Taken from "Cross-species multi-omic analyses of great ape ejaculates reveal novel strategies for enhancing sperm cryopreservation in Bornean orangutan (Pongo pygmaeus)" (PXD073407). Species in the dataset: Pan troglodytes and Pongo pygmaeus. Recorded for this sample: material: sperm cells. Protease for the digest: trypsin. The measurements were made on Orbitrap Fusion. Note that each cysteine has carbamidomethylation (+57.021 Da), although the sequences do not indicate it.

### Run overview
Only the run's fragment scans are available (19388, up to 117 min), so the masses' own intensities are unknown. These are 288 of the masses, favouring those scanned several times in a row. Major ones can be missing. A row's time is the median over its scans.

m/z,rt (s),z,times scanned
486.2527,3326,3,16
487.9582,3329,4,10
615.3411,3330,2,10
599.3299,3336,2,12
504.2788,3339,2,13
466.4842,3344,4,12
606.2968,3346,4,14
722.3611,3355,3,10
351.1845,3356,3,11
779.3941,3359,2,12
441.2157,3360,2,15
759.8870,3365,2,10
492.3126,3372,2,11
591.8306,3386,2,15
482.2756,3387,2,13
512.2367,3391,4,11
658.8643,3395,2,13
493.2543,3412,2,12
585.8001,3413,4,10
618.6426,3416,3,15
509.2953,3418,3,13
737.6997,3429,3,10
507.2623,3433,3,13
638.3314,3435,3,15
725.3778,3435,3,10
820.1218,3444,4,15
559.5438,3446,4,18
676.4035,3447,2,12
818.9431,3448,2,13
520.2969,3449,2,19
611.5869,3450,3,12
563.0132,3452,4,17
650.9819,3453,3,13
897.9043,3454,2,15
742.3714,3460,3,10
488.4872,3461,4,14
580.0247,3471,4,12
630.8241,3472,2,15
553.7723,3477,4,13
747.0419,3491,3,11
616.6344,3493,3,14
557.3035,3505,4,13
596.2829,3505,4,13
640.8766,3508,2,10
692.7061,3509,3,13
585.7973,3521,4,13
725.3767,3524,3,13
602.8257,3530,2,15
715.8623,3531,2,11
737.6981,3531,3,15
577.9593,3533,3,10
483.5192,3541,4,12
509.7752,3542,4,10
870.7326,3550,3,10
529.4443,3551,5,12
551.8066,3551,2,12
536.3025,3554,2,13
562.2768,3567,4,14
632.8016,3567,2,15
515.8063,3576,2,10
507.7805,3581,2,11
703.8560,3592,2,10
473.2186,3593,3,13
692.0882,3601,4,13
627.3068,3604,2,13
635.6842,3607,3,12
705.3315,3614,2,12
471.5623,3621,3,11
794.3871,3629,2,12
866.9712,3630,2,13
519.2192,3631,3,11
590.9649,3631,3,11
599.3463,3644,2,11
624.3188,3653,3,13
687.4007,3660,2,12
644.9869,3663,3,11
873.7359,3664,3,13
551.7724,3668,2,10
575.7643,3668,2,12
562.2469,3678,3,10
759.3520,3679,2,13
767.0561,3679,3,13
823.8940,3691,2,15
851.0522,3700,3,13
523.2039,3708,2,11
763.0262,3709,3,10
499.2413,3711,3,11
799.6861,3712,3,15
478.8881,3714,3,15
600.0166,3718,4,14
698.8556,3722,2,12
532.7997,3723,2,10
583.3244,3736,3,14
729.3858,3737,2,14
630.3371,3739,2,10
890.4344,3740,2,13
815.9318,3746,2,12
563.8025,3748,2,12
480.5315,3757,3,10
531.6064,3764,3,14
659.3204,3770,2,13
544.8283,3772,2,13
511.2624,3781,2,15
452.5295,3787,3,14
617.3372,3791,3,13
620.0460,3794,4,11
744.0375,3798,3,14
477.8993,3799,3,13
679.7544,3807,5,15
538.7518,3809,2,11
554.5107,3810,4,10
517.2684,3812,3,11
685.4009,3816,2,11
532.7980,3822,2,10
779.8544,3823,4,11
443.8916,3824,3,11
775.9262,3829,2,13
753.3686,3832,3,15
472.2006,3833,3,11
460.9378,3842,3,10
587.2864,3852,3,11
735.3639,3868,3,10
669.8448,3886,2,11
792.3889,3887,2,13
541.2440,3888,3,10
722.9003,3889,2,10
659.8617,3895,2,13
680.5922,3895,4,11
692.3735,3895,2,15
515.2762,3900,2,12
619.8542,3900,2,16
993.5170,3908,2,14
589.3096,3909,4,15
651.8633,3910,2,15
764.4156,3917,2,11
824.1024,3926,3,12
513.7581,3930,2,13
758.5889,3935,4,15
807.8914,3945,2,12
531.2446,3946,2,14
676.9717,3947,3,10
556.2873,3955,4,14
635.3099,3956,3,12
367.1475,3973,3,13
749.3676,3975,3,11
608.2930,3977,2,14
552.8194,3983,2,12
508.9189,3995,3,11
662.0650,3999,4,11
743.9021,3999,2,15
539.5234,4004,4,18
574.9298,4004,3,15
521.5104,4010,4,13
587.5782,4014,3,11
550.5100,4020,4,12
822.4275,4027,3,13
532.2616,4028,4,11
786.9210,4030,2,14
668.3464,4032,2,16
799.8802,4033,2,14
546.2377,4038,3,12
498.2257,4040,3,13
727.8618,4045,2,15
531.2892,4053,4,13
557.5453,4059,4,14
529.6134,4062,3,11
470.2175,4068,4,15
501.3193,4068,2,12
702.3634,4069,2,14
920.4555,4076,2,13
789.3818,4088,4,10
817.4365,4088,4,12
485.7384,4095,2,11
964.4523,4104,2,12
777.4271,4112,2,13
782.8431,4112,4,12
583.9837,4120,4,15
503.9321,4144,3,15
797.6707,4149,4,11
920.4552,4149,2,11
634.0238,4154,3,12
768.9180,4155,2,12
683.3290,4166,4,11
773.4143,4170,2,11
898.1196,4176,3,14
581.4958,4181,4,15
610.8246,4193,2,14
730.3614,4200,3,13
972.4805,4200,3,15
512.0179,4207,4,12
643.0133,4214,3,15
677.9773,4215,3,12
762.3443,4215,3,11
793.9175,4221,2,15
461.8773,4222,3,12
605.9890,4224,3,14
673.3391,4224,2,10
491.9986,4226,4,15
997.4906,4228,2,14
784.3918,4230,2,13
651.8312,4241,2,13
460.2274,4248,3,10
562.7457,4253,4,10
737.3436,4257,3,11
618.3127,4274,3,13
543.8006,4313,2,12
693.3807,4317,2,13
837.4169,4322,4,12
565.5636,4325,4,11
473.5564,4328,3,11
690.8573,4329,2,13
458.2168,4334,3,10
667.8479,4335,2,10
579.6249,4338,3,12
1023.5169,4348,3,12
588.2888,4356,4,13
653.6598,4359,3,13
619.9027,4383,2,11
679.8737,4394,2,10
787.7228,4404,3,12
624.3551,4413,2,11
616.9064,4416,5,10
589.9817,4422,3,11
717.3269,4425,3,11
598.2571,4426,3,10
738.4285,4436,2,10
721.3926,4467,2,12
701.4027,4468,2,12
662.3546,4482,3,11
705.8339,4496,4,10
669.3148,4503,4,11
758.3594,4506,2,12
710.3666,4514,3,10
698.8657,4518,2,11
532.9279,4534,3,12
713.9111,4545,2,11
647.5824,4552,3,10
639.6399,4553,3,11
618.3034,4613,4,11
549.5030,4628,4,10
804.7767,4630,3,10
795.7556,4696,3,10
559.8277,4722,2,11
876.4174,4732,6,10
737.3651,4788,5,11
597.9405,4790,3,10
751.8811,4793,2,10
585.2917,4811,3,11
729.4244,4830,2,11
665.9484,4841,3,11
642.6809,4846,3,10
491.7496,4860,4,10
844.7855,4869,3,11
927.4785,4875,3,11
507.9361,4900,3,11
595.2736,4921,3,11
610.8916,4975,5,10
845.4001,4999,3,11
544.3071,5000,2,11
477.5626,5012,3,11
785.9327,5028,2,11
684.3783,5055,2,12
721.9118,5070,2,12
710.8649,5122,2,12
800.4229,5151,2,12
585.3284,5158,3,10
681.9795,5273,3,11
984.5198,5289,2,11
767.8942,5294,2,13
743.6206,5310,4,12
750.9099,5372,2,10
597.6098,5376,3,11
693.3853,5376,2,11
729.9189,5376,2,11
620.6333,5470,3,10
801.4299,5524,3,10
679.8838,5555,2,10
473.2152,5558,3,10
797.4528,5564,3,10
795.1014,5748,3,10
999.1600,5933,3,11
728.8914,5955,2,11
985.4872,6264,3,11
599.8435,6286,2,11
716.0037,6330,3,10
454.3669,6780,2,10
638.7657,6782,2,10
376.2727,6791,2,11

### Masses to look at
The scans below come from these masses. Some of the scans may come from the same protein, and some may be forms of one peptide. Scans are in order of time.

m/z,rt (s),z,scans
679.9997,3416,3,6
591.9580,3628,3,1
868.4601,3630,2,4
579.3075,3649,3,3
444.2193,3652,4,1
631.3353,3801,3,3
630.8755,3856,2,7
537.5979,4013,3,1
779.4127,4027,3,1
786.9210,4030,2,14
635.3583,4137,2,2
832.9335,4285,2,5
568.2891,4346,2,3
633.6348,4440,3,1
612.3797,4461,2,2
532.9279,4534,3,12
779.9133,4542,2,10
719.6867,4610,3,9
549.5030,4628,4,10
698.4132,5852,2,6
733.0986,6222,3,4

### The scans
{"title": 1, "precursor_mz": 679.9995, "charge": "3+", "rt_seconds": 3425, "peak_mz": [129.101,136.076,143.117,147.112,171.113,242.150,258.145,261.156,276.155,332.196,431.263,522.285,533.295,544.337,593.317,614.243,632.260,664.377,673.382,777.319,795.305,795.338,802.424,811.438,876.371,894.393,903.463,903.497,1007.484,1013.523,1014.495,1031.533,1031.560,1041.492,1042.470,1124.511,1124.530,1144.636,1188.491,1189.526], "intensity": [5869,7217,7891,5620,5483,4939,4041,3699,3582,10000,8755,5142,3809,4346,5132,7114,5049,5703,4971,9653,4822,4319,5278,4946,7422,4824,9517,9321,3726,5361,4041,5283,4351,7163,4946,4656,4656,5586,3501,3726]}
Proposed sequence: QGGSQSSYVLQTEELVANK
Confidence: secure, 99%
Competing matches: none
Protein: Semenogelin I isoform a preproprotein (SEMG1, A4K2P2)
Identified fragments:
147.112: y1
261.156: y2
332.196: y3
431.263: y4
544.337: y5
673.382: y6
802.424: y7
903.463: y8
1031.533: y9
1144.636: y10
632.260: b7
795.338: b8
894.393: b9
1007.484: b10
129.101: y1-18
1013.523: y9-18
1014.495: y9-17
614.243: b7-18
777.319: b8-18
876.371: b9-18
143.117: internal-VA-28
171.113: internal-VA
242.150: internal-LQ
136.076: imm(Y)

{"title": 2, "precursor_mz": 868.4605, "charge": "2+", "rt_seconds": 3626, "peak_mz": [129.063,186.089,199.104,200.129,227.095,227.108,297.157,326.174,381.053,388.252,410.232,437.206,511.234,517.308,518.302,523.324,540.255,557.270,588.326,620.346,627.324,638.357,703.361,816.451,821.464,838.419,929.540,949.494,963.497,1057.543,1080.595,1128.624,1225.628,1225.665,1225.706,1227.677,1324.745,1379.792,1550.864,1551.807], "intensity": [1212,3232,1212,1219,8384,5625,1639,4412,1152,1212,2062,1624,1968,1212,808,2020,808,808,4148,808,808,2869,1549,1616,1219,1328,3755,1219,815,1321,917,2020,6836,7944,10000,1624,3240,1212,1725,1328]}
Proposed sequence: GQPEVPAQLLDAEGAIK
Confidence: secure, 99%
Competing matches: none
Protein: Calcium-binding tyrosine phosphorylation-regulated protein (CABYR, A0A6D2Y3N8)
Identified fragments:
388.252: y4
517.308: y5
588.326: y6
703.361: y7
816.451: y8
929.540: y9
1128.624: y11
1225.665: y12
1324.745: y13
1550.864: y15
186.089: b2
297.157: internal-PAQ
523.324: internal-PAQLL

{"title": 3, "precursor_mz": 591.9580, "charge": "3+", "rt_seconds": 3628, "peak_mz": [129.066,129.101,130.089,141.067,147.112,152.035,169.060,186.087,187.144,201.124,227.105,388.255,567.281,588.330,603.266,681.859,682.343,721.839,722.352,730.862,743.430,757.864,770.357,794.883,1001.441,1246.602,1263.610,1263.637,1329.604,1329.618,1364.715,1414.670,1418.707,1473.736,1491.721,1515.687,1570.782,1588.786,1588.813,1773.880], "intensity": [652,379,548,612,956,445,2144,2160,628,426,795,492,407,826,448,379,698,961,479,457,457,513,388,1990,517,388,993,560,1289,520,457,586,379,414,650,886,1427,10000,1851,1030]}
Proposed sequence: GQPEVPAQLLDAEGAIK, carrying a calcium ion in place of two protons (+37.947 Da) at an undetermined site
Confidence: uncertain, 40%
Competing matches: none
Protein: Calcium-binding tyrosine phosphorylation-regulated protein (CABYR, A0A6D2Y3N8), if the peptide is right
Identified fragments:
147.112: y1
388.255: y4
588.330: y6
1263.637: y12
681.859: y13^2
1491.721: y14
1588.786: y15
794.883: y15^2
186.087: b2
129.101: y1-18
130.089: y1-17
1246.602: y12-17
1473.736: y14-18
1570.782: y15-18
169.060: b2-17
129.066: internal-GA

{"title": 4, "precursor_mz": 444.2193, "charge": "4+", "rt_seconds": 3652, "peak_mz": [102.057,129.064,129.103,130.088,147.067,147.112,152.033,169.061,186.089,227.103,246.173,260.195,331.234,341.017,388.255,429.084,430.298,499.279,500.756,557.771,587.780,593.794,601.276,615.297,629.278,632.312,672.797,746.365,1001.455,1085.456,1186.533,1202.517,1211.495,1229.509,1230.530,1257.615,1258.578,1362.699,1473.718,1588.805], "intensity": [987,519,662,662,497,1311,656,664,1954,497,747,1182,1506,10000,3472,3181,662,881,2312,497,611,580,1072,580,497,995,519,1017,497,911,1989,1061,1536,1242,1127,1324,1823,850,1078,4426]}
Against scan 2, this peptide measures about 37.94 Da heavier. Shared peaks include scan 2's b2 and y4. Moved by the same mass: that scan's y13 to 1362.699, y15 to 1588.805.
Proposed sequence: GQPEVPAQLLDAEGAIK plus a calcium ion in place of two protons (+37.947 Da), site not determined
Confidence: probable, 90%
Competing matches: none
Protein: Calcium-binding tyrosine phosphorylation-regulated protein (CABYR, A0A6D2Y3N8)
Identified fragments:
147.112: y1
260.195: y2
331.234: y3
388.255: y4
632.312: y12^2
1362.699: y13
746.365: y14^2
1588.805: y15
186.089: b2
1186.533: b11
129.103: y1-18
130.088: y1-17
499.279: y5-18
1473.718: y14-18
169.061: b2-17

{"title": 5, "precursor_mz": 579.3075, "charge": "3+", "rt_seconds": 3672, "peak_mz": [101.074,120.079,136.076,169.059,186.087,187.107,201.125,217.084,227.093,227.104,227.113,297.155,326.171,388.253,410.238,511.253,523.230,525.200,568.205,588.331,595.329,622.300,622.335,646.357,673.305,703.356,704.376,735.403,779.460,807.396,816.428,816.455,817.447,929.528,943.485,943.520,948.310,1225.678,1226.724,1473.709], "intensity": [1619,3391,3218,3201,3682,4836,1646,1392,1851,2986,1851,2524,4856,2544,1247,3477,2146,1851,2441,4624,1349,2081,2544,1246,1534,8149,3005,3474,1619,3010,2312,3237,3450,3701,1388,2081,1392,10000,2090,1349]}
The same neutral mass as scan 2, in a different charge state. Shared peaks include scan 2's b2, y4, y6, y7, y8, y9 and y12.
Proposed sequence: GQPEVPAQLLDAEGAIK
Confidence: probable, 90%
Competing matches: none
Protein: Calcium-binding tyrosine phosphorylation-regulated protein (CABYR, A0A6D2Y3N8)
Identified fragments:
388.253: y4
588.331: y6
703.356: y7
816.455: y8
929.528: y9
1225.678: y12
186.087: b2
511.253: b5
807.396: b8
169.059: b2-17
297.155: internal-PAQ
326.171: internal-PEV
410.238: internal-PAQL

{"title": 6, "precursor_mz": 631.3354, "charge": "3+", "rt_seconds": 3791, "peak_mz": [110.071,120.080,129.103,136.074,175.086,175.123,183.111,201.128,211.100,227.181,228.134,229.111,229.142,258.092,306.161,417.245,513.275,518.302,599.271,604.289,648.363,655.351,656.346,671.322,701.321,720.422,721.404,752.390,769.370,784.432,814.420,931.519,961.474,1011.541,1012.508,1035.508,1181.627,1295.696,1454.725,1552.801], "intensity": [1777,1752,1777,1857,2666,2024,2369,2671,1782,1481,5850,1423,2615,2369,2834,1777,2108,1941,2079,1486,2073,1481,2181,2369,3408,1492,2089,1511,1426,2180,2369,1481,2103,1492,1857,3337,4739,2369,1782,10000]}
Proposed sequence: LNIPCLGLEINHTIER
Confidence: probable, 90%
Competing matches: none
Protein: DNAH8 isoform 1 (CK820_G0007136, A0A2J8NZF7)
Identified fragments:
417.245: y3
655.351: y5
1181.627: y10
228.134: b2
110.071: imm(H)

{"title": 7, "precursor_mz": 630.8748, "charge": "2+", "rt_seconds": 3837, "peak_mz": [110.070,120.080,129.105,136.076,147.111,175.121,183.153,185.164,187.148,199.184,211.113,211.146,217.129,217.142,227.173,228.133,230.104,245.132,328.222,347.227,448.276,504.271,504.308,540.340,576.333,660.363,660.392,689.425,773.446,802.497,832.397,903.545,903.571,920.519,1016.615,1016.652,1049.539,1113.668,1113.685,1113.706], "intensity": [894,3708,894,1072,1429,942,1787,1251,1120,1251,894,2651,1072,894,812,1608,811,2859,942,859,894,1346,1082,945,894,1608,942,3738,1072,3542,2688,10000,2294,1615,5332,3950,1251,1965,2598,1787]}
Proposed sequence: FPITLLQTSLK
Confidence: secure, 99%
Competing matches: none
Protein: DNAH8 isoform 1 (CK820_G0007136, A0A2J8NZF7)
Identified fragments:
147.111: y1
347.227: y3
448.276: y4
576.333: y5
689.425: y6
802.497: y7
903.545: y8
1016.652: y9
1113.685: y10
245.132: b2
211.146: internal-PI
227.173: internal-LL
328.222: internal-ITL
120.080: imm(F)

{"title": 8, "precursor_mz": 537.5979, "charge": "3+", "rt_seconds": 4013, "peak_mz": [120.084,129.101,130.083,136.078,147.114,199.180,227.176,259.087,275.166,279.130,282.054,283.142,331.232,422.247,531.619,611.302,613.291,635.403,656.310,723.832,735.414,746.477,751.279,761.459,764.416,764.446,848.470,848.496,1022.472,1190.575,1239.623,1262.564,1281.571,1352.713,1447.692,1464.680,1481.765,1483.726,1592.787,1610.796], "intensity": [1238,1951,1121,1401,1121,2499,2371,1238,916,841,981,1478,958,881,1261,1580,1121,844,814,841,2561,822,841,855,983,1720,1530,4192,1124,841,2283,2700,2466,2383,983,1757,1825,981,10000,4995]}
Proposed sequence: EEISILGGTLNDLAK with a calcium ion in place of two protons (+37.947 Da); the site is not settled
Confidence: uncertain, 40%
Competing matches: none
Protein: Testis specific 10 (TSGA10, H2R2D3), if the peptide is right
Identified fragments:
147.114: y1
331.232: y3
1239.623: y12
1352.713: y13
1481.765: y14
1464.680: b14
129.101: y1-18
1022.472: y10-17
611.302: y12-18^2
1262.564: b12-18
1610.796: parent

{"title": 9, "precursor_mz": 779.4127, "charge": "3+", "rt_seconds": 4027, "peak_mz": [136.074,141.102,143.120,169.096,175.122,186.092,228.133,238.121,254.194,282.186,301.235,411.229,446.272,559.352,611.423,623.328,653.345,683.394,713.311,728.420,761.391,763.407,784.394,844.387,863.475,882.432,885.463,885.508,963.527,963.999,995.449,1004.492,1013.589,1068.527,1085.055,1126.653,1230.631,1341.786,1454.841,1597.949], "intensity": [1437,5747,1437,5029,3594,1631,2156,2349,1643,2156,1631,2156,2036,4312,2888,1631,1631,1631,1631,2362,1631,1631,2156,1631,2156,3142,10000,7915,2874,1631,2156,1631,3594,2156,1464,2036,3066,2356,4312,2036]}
Proposed sequence: PALEEAEAALNTIKPNDIATVR
Confidence: probable, 90%
Competing matches: none
Protein: DNAH8 isoform 1 (CK820_G0007136, A0A2J8NZF7)
Identified fragments:
446.272: y4
559.352: y5
885.463: y8
1013.589: y9
1126.653: y10
1454.841: y13
863.475: y16^2
963.527: y18^2
169.096: b2
282.186: b3
411.229: b4
882.432: b9
141.102: a2

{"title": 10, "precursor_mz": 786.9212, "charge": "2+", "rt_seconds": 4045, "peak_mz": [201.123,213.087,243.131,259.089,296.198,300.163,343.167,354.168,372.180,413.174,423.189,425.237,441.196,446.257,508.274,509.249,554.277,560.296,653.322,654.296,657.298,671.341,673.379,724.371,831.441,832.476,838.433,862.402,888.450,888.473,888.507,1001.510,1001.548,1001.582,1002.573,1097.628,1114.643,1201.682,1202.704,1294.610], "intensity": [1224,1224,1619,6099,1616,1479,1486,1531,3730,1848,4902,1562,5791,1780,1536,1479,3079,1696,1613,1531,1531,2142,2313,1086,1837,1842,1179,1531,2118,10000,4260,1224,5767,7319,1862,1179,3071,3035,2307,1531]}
Proposed sequence: EEISILGGTLNDLAK
Confidence: secure, 99%
Competing matches: none
Protein: Testis specific 10 (TSGA10, H2R2D3)
Identified fragments:
446.257: y4
560.296: y5
673.379: y6
831.441: y8
888.473: y9
1001.548: y10
1114.643: y11
1201.682: y12
259.089: b2
372.180: b3
201.123: y2-17
1097.628: y11-17
354.168: b3-18
441.196: b4-18
554.277: b5-18
724.371: b7-18
243.131: internal-EI

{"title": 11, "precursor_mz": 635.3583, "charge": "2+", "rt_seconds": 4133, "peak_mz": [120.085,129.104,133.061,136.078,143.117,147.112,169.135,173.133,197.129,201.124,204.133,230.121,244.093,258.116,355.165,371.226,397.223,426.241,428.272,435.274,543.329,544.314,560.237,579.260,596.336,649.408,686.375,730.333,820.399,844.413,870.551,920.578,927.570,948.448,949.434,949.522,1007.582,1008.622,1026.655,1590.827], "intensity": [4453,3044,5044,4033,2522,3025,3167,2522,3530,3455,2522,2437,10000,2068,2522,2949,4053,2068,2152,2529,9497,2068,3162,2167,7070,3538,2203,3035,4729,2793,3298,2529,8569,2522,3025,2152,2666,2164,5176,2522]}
Proposed sequence: DQVGTLLPLWK
Confidence: secure, 99%
Competing matches: none
Protein: Dynein axonemal intermediate chain 1 (DNAI1, A0A6D2WL64)
Identified fragments:
147.112: y1
543.329: y4
870.551: y7
927.570: y8
1026.655: y9
244.093: b2
129.104: y1-18
1008.622: y9-18
397.223: internal-PLW

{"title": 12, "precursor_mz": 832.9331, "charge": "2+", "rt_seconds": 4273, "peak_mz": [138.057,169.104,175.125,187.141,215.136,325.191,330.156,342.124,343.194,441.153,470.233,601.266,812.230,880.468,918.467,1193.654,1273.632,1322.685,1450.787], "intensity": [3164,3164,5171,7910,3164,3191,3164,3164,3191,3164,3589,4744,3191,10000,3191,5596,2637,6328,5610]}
Proposed sequence: TIQEEALFTVLDASK
Confidence: probable, 90%
Competing matches: none
Protein: DNAH8 isoform 1 (CK820_G0007136, A0A2J8NZF7)
Identified fragments:
880.468: y8
1193.654: y11
1322.685: y12
215.136: b2
343.194: b3
601.266: b5
325.191: b3-18
187.141: a2

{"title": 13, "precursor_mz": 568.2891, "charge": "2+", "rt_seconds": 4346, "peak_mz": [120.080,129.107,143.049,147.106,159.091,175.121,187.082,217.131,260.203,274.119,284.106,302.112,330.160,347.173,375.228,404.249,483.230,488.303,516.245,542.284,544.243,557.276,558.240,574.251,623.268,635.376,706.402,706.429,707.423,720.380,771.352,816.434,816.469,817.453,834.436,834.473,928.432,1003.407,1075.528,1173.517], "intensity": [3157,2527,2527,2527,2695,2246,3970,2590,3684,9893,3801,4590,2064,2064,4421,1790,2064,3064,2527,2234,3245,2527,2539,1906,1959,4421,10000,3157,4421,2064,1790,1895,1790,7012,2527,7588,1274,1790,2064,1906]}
Proposed sequence: DWQAFLDLK
Confidence: secure, 99%
Competing matches: none
Protein: DNAH8 isoform 1 (CK820_G0007136, A0A2J8NZF7)
Identified fragments:
375.228: y3
488.303: y4
635.376: y5
706.402: y6
834.473: y7
302.112: b2
816.469: y7-18
817.453: y7-17
284.106: b2-18
274.119: a2
347.173: internal-QAF
120.080: imm(F)
159.091: imm(W)

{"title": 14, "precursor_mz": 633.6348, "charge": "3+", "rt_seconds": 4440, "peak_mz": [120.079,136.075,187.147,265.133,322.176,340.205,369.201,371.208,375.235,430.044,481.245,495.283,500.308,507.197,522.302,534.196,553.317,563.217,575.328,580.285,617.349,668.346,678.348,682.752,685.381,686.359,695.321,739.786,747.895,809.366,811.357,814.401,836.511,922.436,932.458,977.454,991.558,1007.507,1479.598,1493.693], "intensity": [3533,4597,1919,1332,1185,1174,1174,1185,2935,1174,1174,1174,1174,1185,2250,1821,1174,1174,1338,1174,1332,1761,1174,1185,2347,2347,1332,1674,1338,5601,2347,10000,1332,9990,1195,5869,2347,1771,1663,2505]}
Proposed sequence: HPPTFDNLYEYFISR
Confidence: secure, 99%
Competing matches: none
Protein: DNAH8 isoform 1 (CK820_G0007136, A0A2J8NZF7)
Identified fragments:
375.235: y3
522.302: y4
814.401: y6
977.454: y7
580.285: b5
695.321: b6
809.366: b7
922.436: b8
668.346: y5-17
120.079: imm(F)
136.075: imm(Y)

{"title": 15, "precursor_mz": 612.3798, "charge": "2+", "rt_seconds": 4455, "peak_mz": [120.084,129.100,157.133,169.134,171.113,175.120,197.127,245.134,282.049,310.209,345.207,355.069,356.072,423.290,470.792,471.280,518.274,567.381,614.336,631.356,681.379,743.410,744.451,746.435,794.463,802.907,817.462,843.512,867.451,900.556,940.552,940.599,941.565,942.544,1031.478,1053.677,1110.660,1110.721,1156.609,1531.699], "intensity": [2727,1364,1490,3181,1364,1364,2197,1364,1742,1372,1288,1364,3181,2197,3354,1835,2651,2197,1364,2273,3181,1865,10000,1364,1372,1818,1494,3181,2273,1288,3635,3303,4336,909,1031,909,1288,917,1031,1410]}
Proposed sequence: LGLPVLLEELK
Confidence: secure, 99%
Competing matches: none
Protein: a variant or close relative of DNAH8 isoform 1 (CK820_G0007136, A0A2J8NZF7)
Identified fragments:
518.274: y4
631.356: y5
744.451: y6
843.512: y7
940.552: y8
470.792: y8^2
1110.660: y10
171.113: b2
129.100: y1-18
614.336: y5-17
310.209: internal-LPV
423.290: internal-LPVL
681.379: internal-PVLLEE

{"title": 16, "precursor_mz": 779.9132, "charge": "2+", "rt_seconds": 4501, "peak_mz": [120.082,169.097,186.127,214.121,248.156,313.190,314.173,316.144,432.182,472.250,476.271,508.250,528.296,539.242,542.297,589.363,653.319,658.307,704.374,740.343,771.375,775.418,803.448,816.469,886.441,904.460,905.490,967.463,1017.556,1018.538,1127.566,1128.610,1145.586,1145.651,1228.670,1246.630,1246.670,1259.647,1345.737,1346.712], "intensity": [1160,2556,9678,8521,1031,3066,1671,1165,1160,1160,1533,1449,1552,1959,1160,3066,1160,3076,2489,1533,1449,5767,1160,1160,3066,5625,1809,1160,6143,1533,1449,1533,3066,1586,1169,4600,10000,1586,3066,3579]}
Proposed sequence: NVVTQLEADLDITK
Confidence: secure, 99%
Competing matches: none
Protein: Testis specific 10 (TSGA10, H2R2D3)
Identified fragments:
248.156: y2
476.271: y4
589.363: y5
704.374: y6
775.418: y7
904.460: y8
1017.556: y9
1145.586: y10
1246.670: y11
1345.737: y12
214.121: b2
313.190: b3
542.297: b5
886.441: y8-18
1228.670: y11-18
186.127: a2
314.173: internal-LEA

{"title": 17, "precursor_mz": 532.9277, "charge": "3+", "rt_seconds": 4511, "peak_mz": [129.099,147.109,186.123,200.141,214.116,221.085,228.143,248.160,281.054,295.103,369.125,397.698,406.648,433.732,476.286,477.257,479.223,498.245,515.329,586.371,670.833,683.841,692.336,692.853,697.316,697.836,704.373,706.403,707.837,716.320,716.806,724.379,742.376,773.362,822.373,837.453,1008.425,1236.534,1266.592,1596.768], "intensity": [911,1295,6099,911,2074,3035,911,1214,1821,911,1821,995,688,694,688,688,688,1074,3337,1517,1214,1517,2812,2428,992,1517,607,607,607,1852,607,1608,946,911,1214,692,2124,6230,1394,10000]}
Proposed sequence: NVVTQLEADLDITK and a calcium ion in place of two protons (+37.947 Da), position not fixed by the fragments
Confidence: uncertain, 40%
Competing matches: none
Protein: Testis specific 10 (TSGA10, H2R2D3), if the peptide is right
Identified fragments:
147.109: y1
248.160: y2
704.373: y6
692.336: y12^2
214.116: b2
822.373: b7
1008.425: b9
1236.534: b11
1266.592: y11-18
186.123: a2
1596.768: parent

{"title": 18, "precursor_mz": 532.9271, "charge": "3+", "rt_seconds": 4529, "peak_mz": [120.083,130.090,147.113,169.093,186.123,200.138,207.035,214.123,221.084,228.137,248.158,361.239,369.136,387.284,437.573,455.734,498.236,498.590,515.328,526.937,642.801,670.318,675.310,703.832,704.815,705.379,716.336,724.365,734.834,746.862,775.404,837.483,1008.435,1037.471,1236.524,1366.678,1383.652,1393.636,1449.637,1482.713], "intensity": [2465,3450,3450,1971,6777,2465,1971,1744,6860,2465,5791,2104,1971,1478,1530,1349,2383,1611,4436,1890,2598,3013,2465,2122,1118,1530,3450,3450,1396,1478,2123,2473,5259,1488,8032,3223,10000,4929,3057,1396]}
Proposed sequence: NVVTQLEADLDITK + a calcium ion in place of two protons (+37.947 Da) (site open)
Confidence: probable, 90%
Competing matches: none
Protein: Testis specific 10 (TSGA10, H2R2D3)
Identified fragments:
147.113: y1
248.158: y2
361.239: y3
775.404: y7
642.801: y11^2
1383.652: y12
1482.713: y13
1008.435: b9
1236.524: b11
1037.471: y9-18
186.123: a2
526.937: parent-18^3

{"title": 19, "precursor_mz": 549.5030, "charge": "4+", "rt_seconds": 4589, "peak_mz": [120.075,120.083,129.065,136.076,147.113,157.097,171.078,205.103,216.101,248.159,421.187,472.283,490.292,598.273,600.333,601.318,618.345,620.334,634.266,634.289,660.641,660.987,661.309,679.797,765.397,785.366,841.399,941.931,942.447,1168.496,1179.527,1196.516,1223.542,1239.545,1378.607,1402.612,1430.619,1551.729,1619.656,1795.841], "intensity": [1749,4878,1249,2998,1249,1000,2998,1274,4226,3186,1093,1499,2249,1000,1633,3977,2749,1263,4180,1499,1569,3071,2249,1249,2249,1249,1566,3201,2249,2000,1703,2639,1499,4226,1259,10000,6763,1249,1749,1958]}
Proposed sequence: not identified

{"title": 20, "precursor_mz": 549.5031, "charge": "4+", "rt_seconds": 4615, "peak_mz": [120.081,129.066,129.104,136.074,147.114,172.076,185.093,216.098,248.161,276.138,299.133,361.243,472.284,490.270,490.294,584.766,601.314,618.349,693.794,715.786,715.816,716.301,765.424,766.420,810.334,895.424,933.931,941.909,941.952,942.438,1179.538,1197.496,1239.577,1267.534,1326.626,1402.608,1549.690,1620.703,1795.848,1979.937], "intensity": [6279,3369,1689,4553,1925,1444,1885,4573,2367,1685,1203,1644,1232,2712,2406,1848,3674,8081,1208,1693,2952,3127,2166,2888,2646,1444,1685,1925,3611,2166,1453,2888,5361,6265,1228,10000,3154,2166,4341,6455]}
Proposed sequence: none found

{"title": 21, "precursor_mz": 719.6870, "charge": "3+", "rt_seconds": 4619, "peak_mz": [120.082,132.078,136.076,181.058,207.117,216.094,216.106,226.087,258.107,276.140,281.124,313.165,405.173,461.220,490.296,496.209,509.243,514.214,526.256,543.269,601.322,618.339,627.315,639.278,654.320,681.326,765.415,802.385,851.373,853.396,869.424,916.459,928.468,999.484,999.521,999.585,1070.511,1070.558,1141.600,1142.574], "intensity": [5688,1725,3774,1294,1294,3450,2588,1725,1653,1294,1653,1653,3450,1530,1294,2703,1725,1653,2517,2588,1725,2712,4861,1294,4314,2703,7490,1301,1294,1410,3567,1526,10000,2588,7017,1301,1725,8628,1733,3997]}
Proposed sequence: TNPSNINQFAAAYFQELTK
Confidence: secure, 99%
Competing matches: none
Protein: Calcium-binding tyrosine phosphorylation-regulated protein (CABYR, A0A6D2Y3N8)
Identified fragments:
490.296: y4
618.339: y5
765.415: y6
928.468: y7
999.521: y8
1070.558: y9
1141.600: y10
216.094: b2
627.315: b6
869.424: b8
601.322: y5-17
496.209: b5-18
1070.511: b10-17
461.220: internal-NQFA
654.320: internal-PSNINQ
120.082: imm(F)
136.076: imm(Y)

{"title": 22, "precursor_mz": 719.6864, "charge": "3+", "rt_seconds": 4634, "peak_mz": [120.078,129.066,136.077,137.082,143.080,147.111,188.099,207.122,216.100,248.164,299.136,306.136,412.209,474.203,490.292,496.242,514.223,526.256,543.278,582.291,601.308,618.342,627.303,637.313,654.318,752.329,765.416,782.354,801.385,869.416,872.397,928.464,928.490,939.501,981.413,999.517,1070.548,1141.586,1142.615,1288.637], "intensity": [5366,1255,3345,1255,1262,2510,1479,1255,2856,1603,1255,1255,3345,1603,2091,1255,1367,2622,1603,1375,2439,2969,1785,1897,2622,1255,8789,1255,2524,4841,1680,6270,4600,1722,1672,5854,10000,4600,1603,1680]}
Same precursor as scan 21 and at about the same time. Shared peaks include scan 21's b6, b8, y4, y5, y6, y8, y9 and y10.
Proposed sequence: TNPSNINQFAAAYFQELTK
Confidence: secure, 99%
Competing matches: none
Protein: Calcium-binding tyrosine phosphorylation-regulated protein (CABYR, A0A6D2Y3N8)
Identified fragments:
147.111: y1
248.164: y2
490.292: y4
618.342: y5
765.416: y6
928.490: y7
999.517: y8
1070.548: y9
1141.586: y10
1288.637: y11
216.100: b2
514.223: b5
627.303: b6
869.416: b8
601.308: y5-17
143.080: internal-AA
299.136: internal-NPS
654.318: internal-PSNINQ
120.078: imm(F)
136.077: imm(Y)

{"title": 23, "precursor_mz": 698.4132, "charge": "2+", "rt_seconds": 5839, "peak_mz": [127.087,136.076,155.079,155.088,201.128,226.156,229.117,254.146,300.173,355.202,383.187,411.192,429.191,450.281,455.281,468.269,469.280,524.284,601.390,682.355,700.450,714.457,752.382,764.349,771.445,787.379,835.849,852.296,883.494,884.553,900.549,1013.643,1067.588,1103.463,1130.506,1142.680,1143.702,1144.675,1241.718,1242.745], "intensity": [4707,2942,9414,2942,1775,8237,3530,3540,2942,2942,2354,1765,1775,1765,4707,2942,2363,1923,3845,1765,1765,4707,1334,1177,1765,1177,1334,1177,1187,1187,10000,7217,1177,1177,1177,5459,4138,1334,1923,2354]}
Proposed sequence: GPVEIWLLDLLK
Confidence: secure, 99%
Competing matches: none
Protein: DNAH8 isoform 1 (CK820_G0007136, A0A2J8NZF7)
Identified fragments:
601.390: y5
900.549: y7
1013.643: y8
1142.680: y9
155.079: b2
254.146: b3
383.187: b4
682.355: b6
127.087: a2
226.156: a3
229.117: internal-VE
455.281: internal-LLDL

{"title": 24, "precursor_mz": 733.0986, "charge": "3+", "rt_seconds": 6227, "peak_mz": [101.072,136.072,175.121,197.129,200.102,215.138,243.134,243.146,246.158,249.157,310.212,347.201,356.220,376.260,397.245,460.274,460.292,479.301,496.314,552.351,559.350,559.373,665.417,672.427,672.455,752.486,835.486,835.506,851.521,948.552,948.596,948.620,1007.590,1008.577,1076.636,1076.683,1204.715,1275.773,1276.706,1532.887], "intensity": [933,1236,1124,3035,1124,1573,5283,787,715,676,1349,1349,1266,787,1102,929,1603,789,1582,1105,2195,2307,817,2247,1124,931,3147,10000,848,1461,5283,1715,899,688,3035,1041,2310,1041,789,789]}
Proposed sequence: IELPVLSVAAQQIYIVLTAR
Confidence: secure, 99%
Competing matches: none
Protein: DNAH8 isoform 1 (CK820_G0007136, A0A2J8NZF7)
Identified fragments:
175.121: y1
246.158: y2
347.201: y3
460.292: y4
559.350: y5
672.427: y6
835.506: y7
948.596: y8
1076.636: y9
1204.715: y10
1532.887: y14
243.134: b2
356.220: b3
665.417: b6
851.521: b8
215.138: a2
197.129: internal-PV
200.102: internal-AQ
310.212: internal-LPV
397.245: internal-PVLS
496.314: internal-PVLSV
101.072: imm(Q)

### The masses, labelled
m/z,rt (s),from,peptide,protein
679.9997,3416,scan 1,QGGSQSSYVLQTEELVANK,SEMG1
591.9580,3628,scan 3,"GQPEVPAQLLDAEGAIK and a calcium ion in place of two protons (+37.947 Da), position not fixed by the fragments (only a guess)","CABYR, if the peptide is right"
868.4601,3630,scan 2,GQPEVPAQLLDAEGAIK,CABYR
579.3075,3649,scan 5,GQPEVPAQLLDAEGAIK,CABYR
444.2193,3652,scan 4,"GQPEVPAQLLDAEGAIK and a calcium ion in place of two protons (+37.947 Da), position not fixed by the fragments",CABYR
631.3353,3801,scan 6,LNIPCLGLEINHTIER,DNAH8 isoform 1 (A0A2J8NZF7)
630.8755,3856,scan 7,FPITLLQTSLK,DNAH8 isoform 1 (A0A2J8NZF7)
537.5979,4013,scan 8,"EEISILGGTLNDLAK plus a calcium ion in place of two protons (+37.947 Da), site not determined (only a guess)","TSGA10, if the peptide is right"
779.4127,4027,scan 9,PALEEAEAALNTIKPNDIATVR,DNAH8 isoform 1 (A0A2J8NZF7)
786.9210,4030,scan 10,EEISILGGTLNDLAK,TSGA10
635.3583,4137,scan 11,DQVGTLLPLWK,DNAI1
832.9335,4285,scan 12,TIQEEALFTVLDASK,DNAH8 isoform 1 (A0A2J8NZF7)
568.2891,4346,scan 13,DWQAFLDLK,DNAH8 isoform 1 (A0A2J8NZF7)
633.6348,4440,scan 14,HPPTFDNLYEYFISR,DNAH8 isoform 1 (A0A2J8NZF7)
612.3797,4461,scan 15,LGLPVLLEELK,a variant or close relative of DNAH8 isoform 1 (A0A2J8NZF7)
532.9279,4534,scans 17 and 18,"NVVTQLEADLDITK and a calcium ion in place of two protons (+37.947 Da), position not fixed by the fragments",TSGA10
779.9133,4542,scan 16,NVVTQLEADLDITK,TSGA10
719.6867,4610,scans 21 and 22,TNPSNINQFAAAYFQELTK,CABYR
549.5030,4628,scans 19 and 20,unassigned,-
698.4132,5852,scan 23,GPVEIWLLDLLK,DNAH8 isoform 1 (A0A2J8NZF7)
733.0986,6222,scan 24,IELPVLSVAAQQIYIVLTAR,DNAH8 isoform 1 (A0A2J8NZF7)

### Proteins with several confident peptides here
- Scans 2, 4, 5, 21 and 22: 2 peptides of Calcium-binding tyrosine phosphorylation-regulated protein (CABYR, A0A6D2Y3N8). These scans cover residues 28-46 and 394-410 of its 493 residues. Scan 3 may belong here too.
- Scans 6, 7, 9, 12, 13, 14, 15, 23 and 24: 9 peptides of DNAH8 isoform 1 (CK820_G0007136, A0A2J8NZF7) or of its close relatives.
- Scans 10, 16 and 18: 2 peptides of Testis specific 10 (TSGA10, H2R2D3). These scans cover residues 254-268 and 618-631 of its 698 residues. Scans 8 and 17 may belong here too.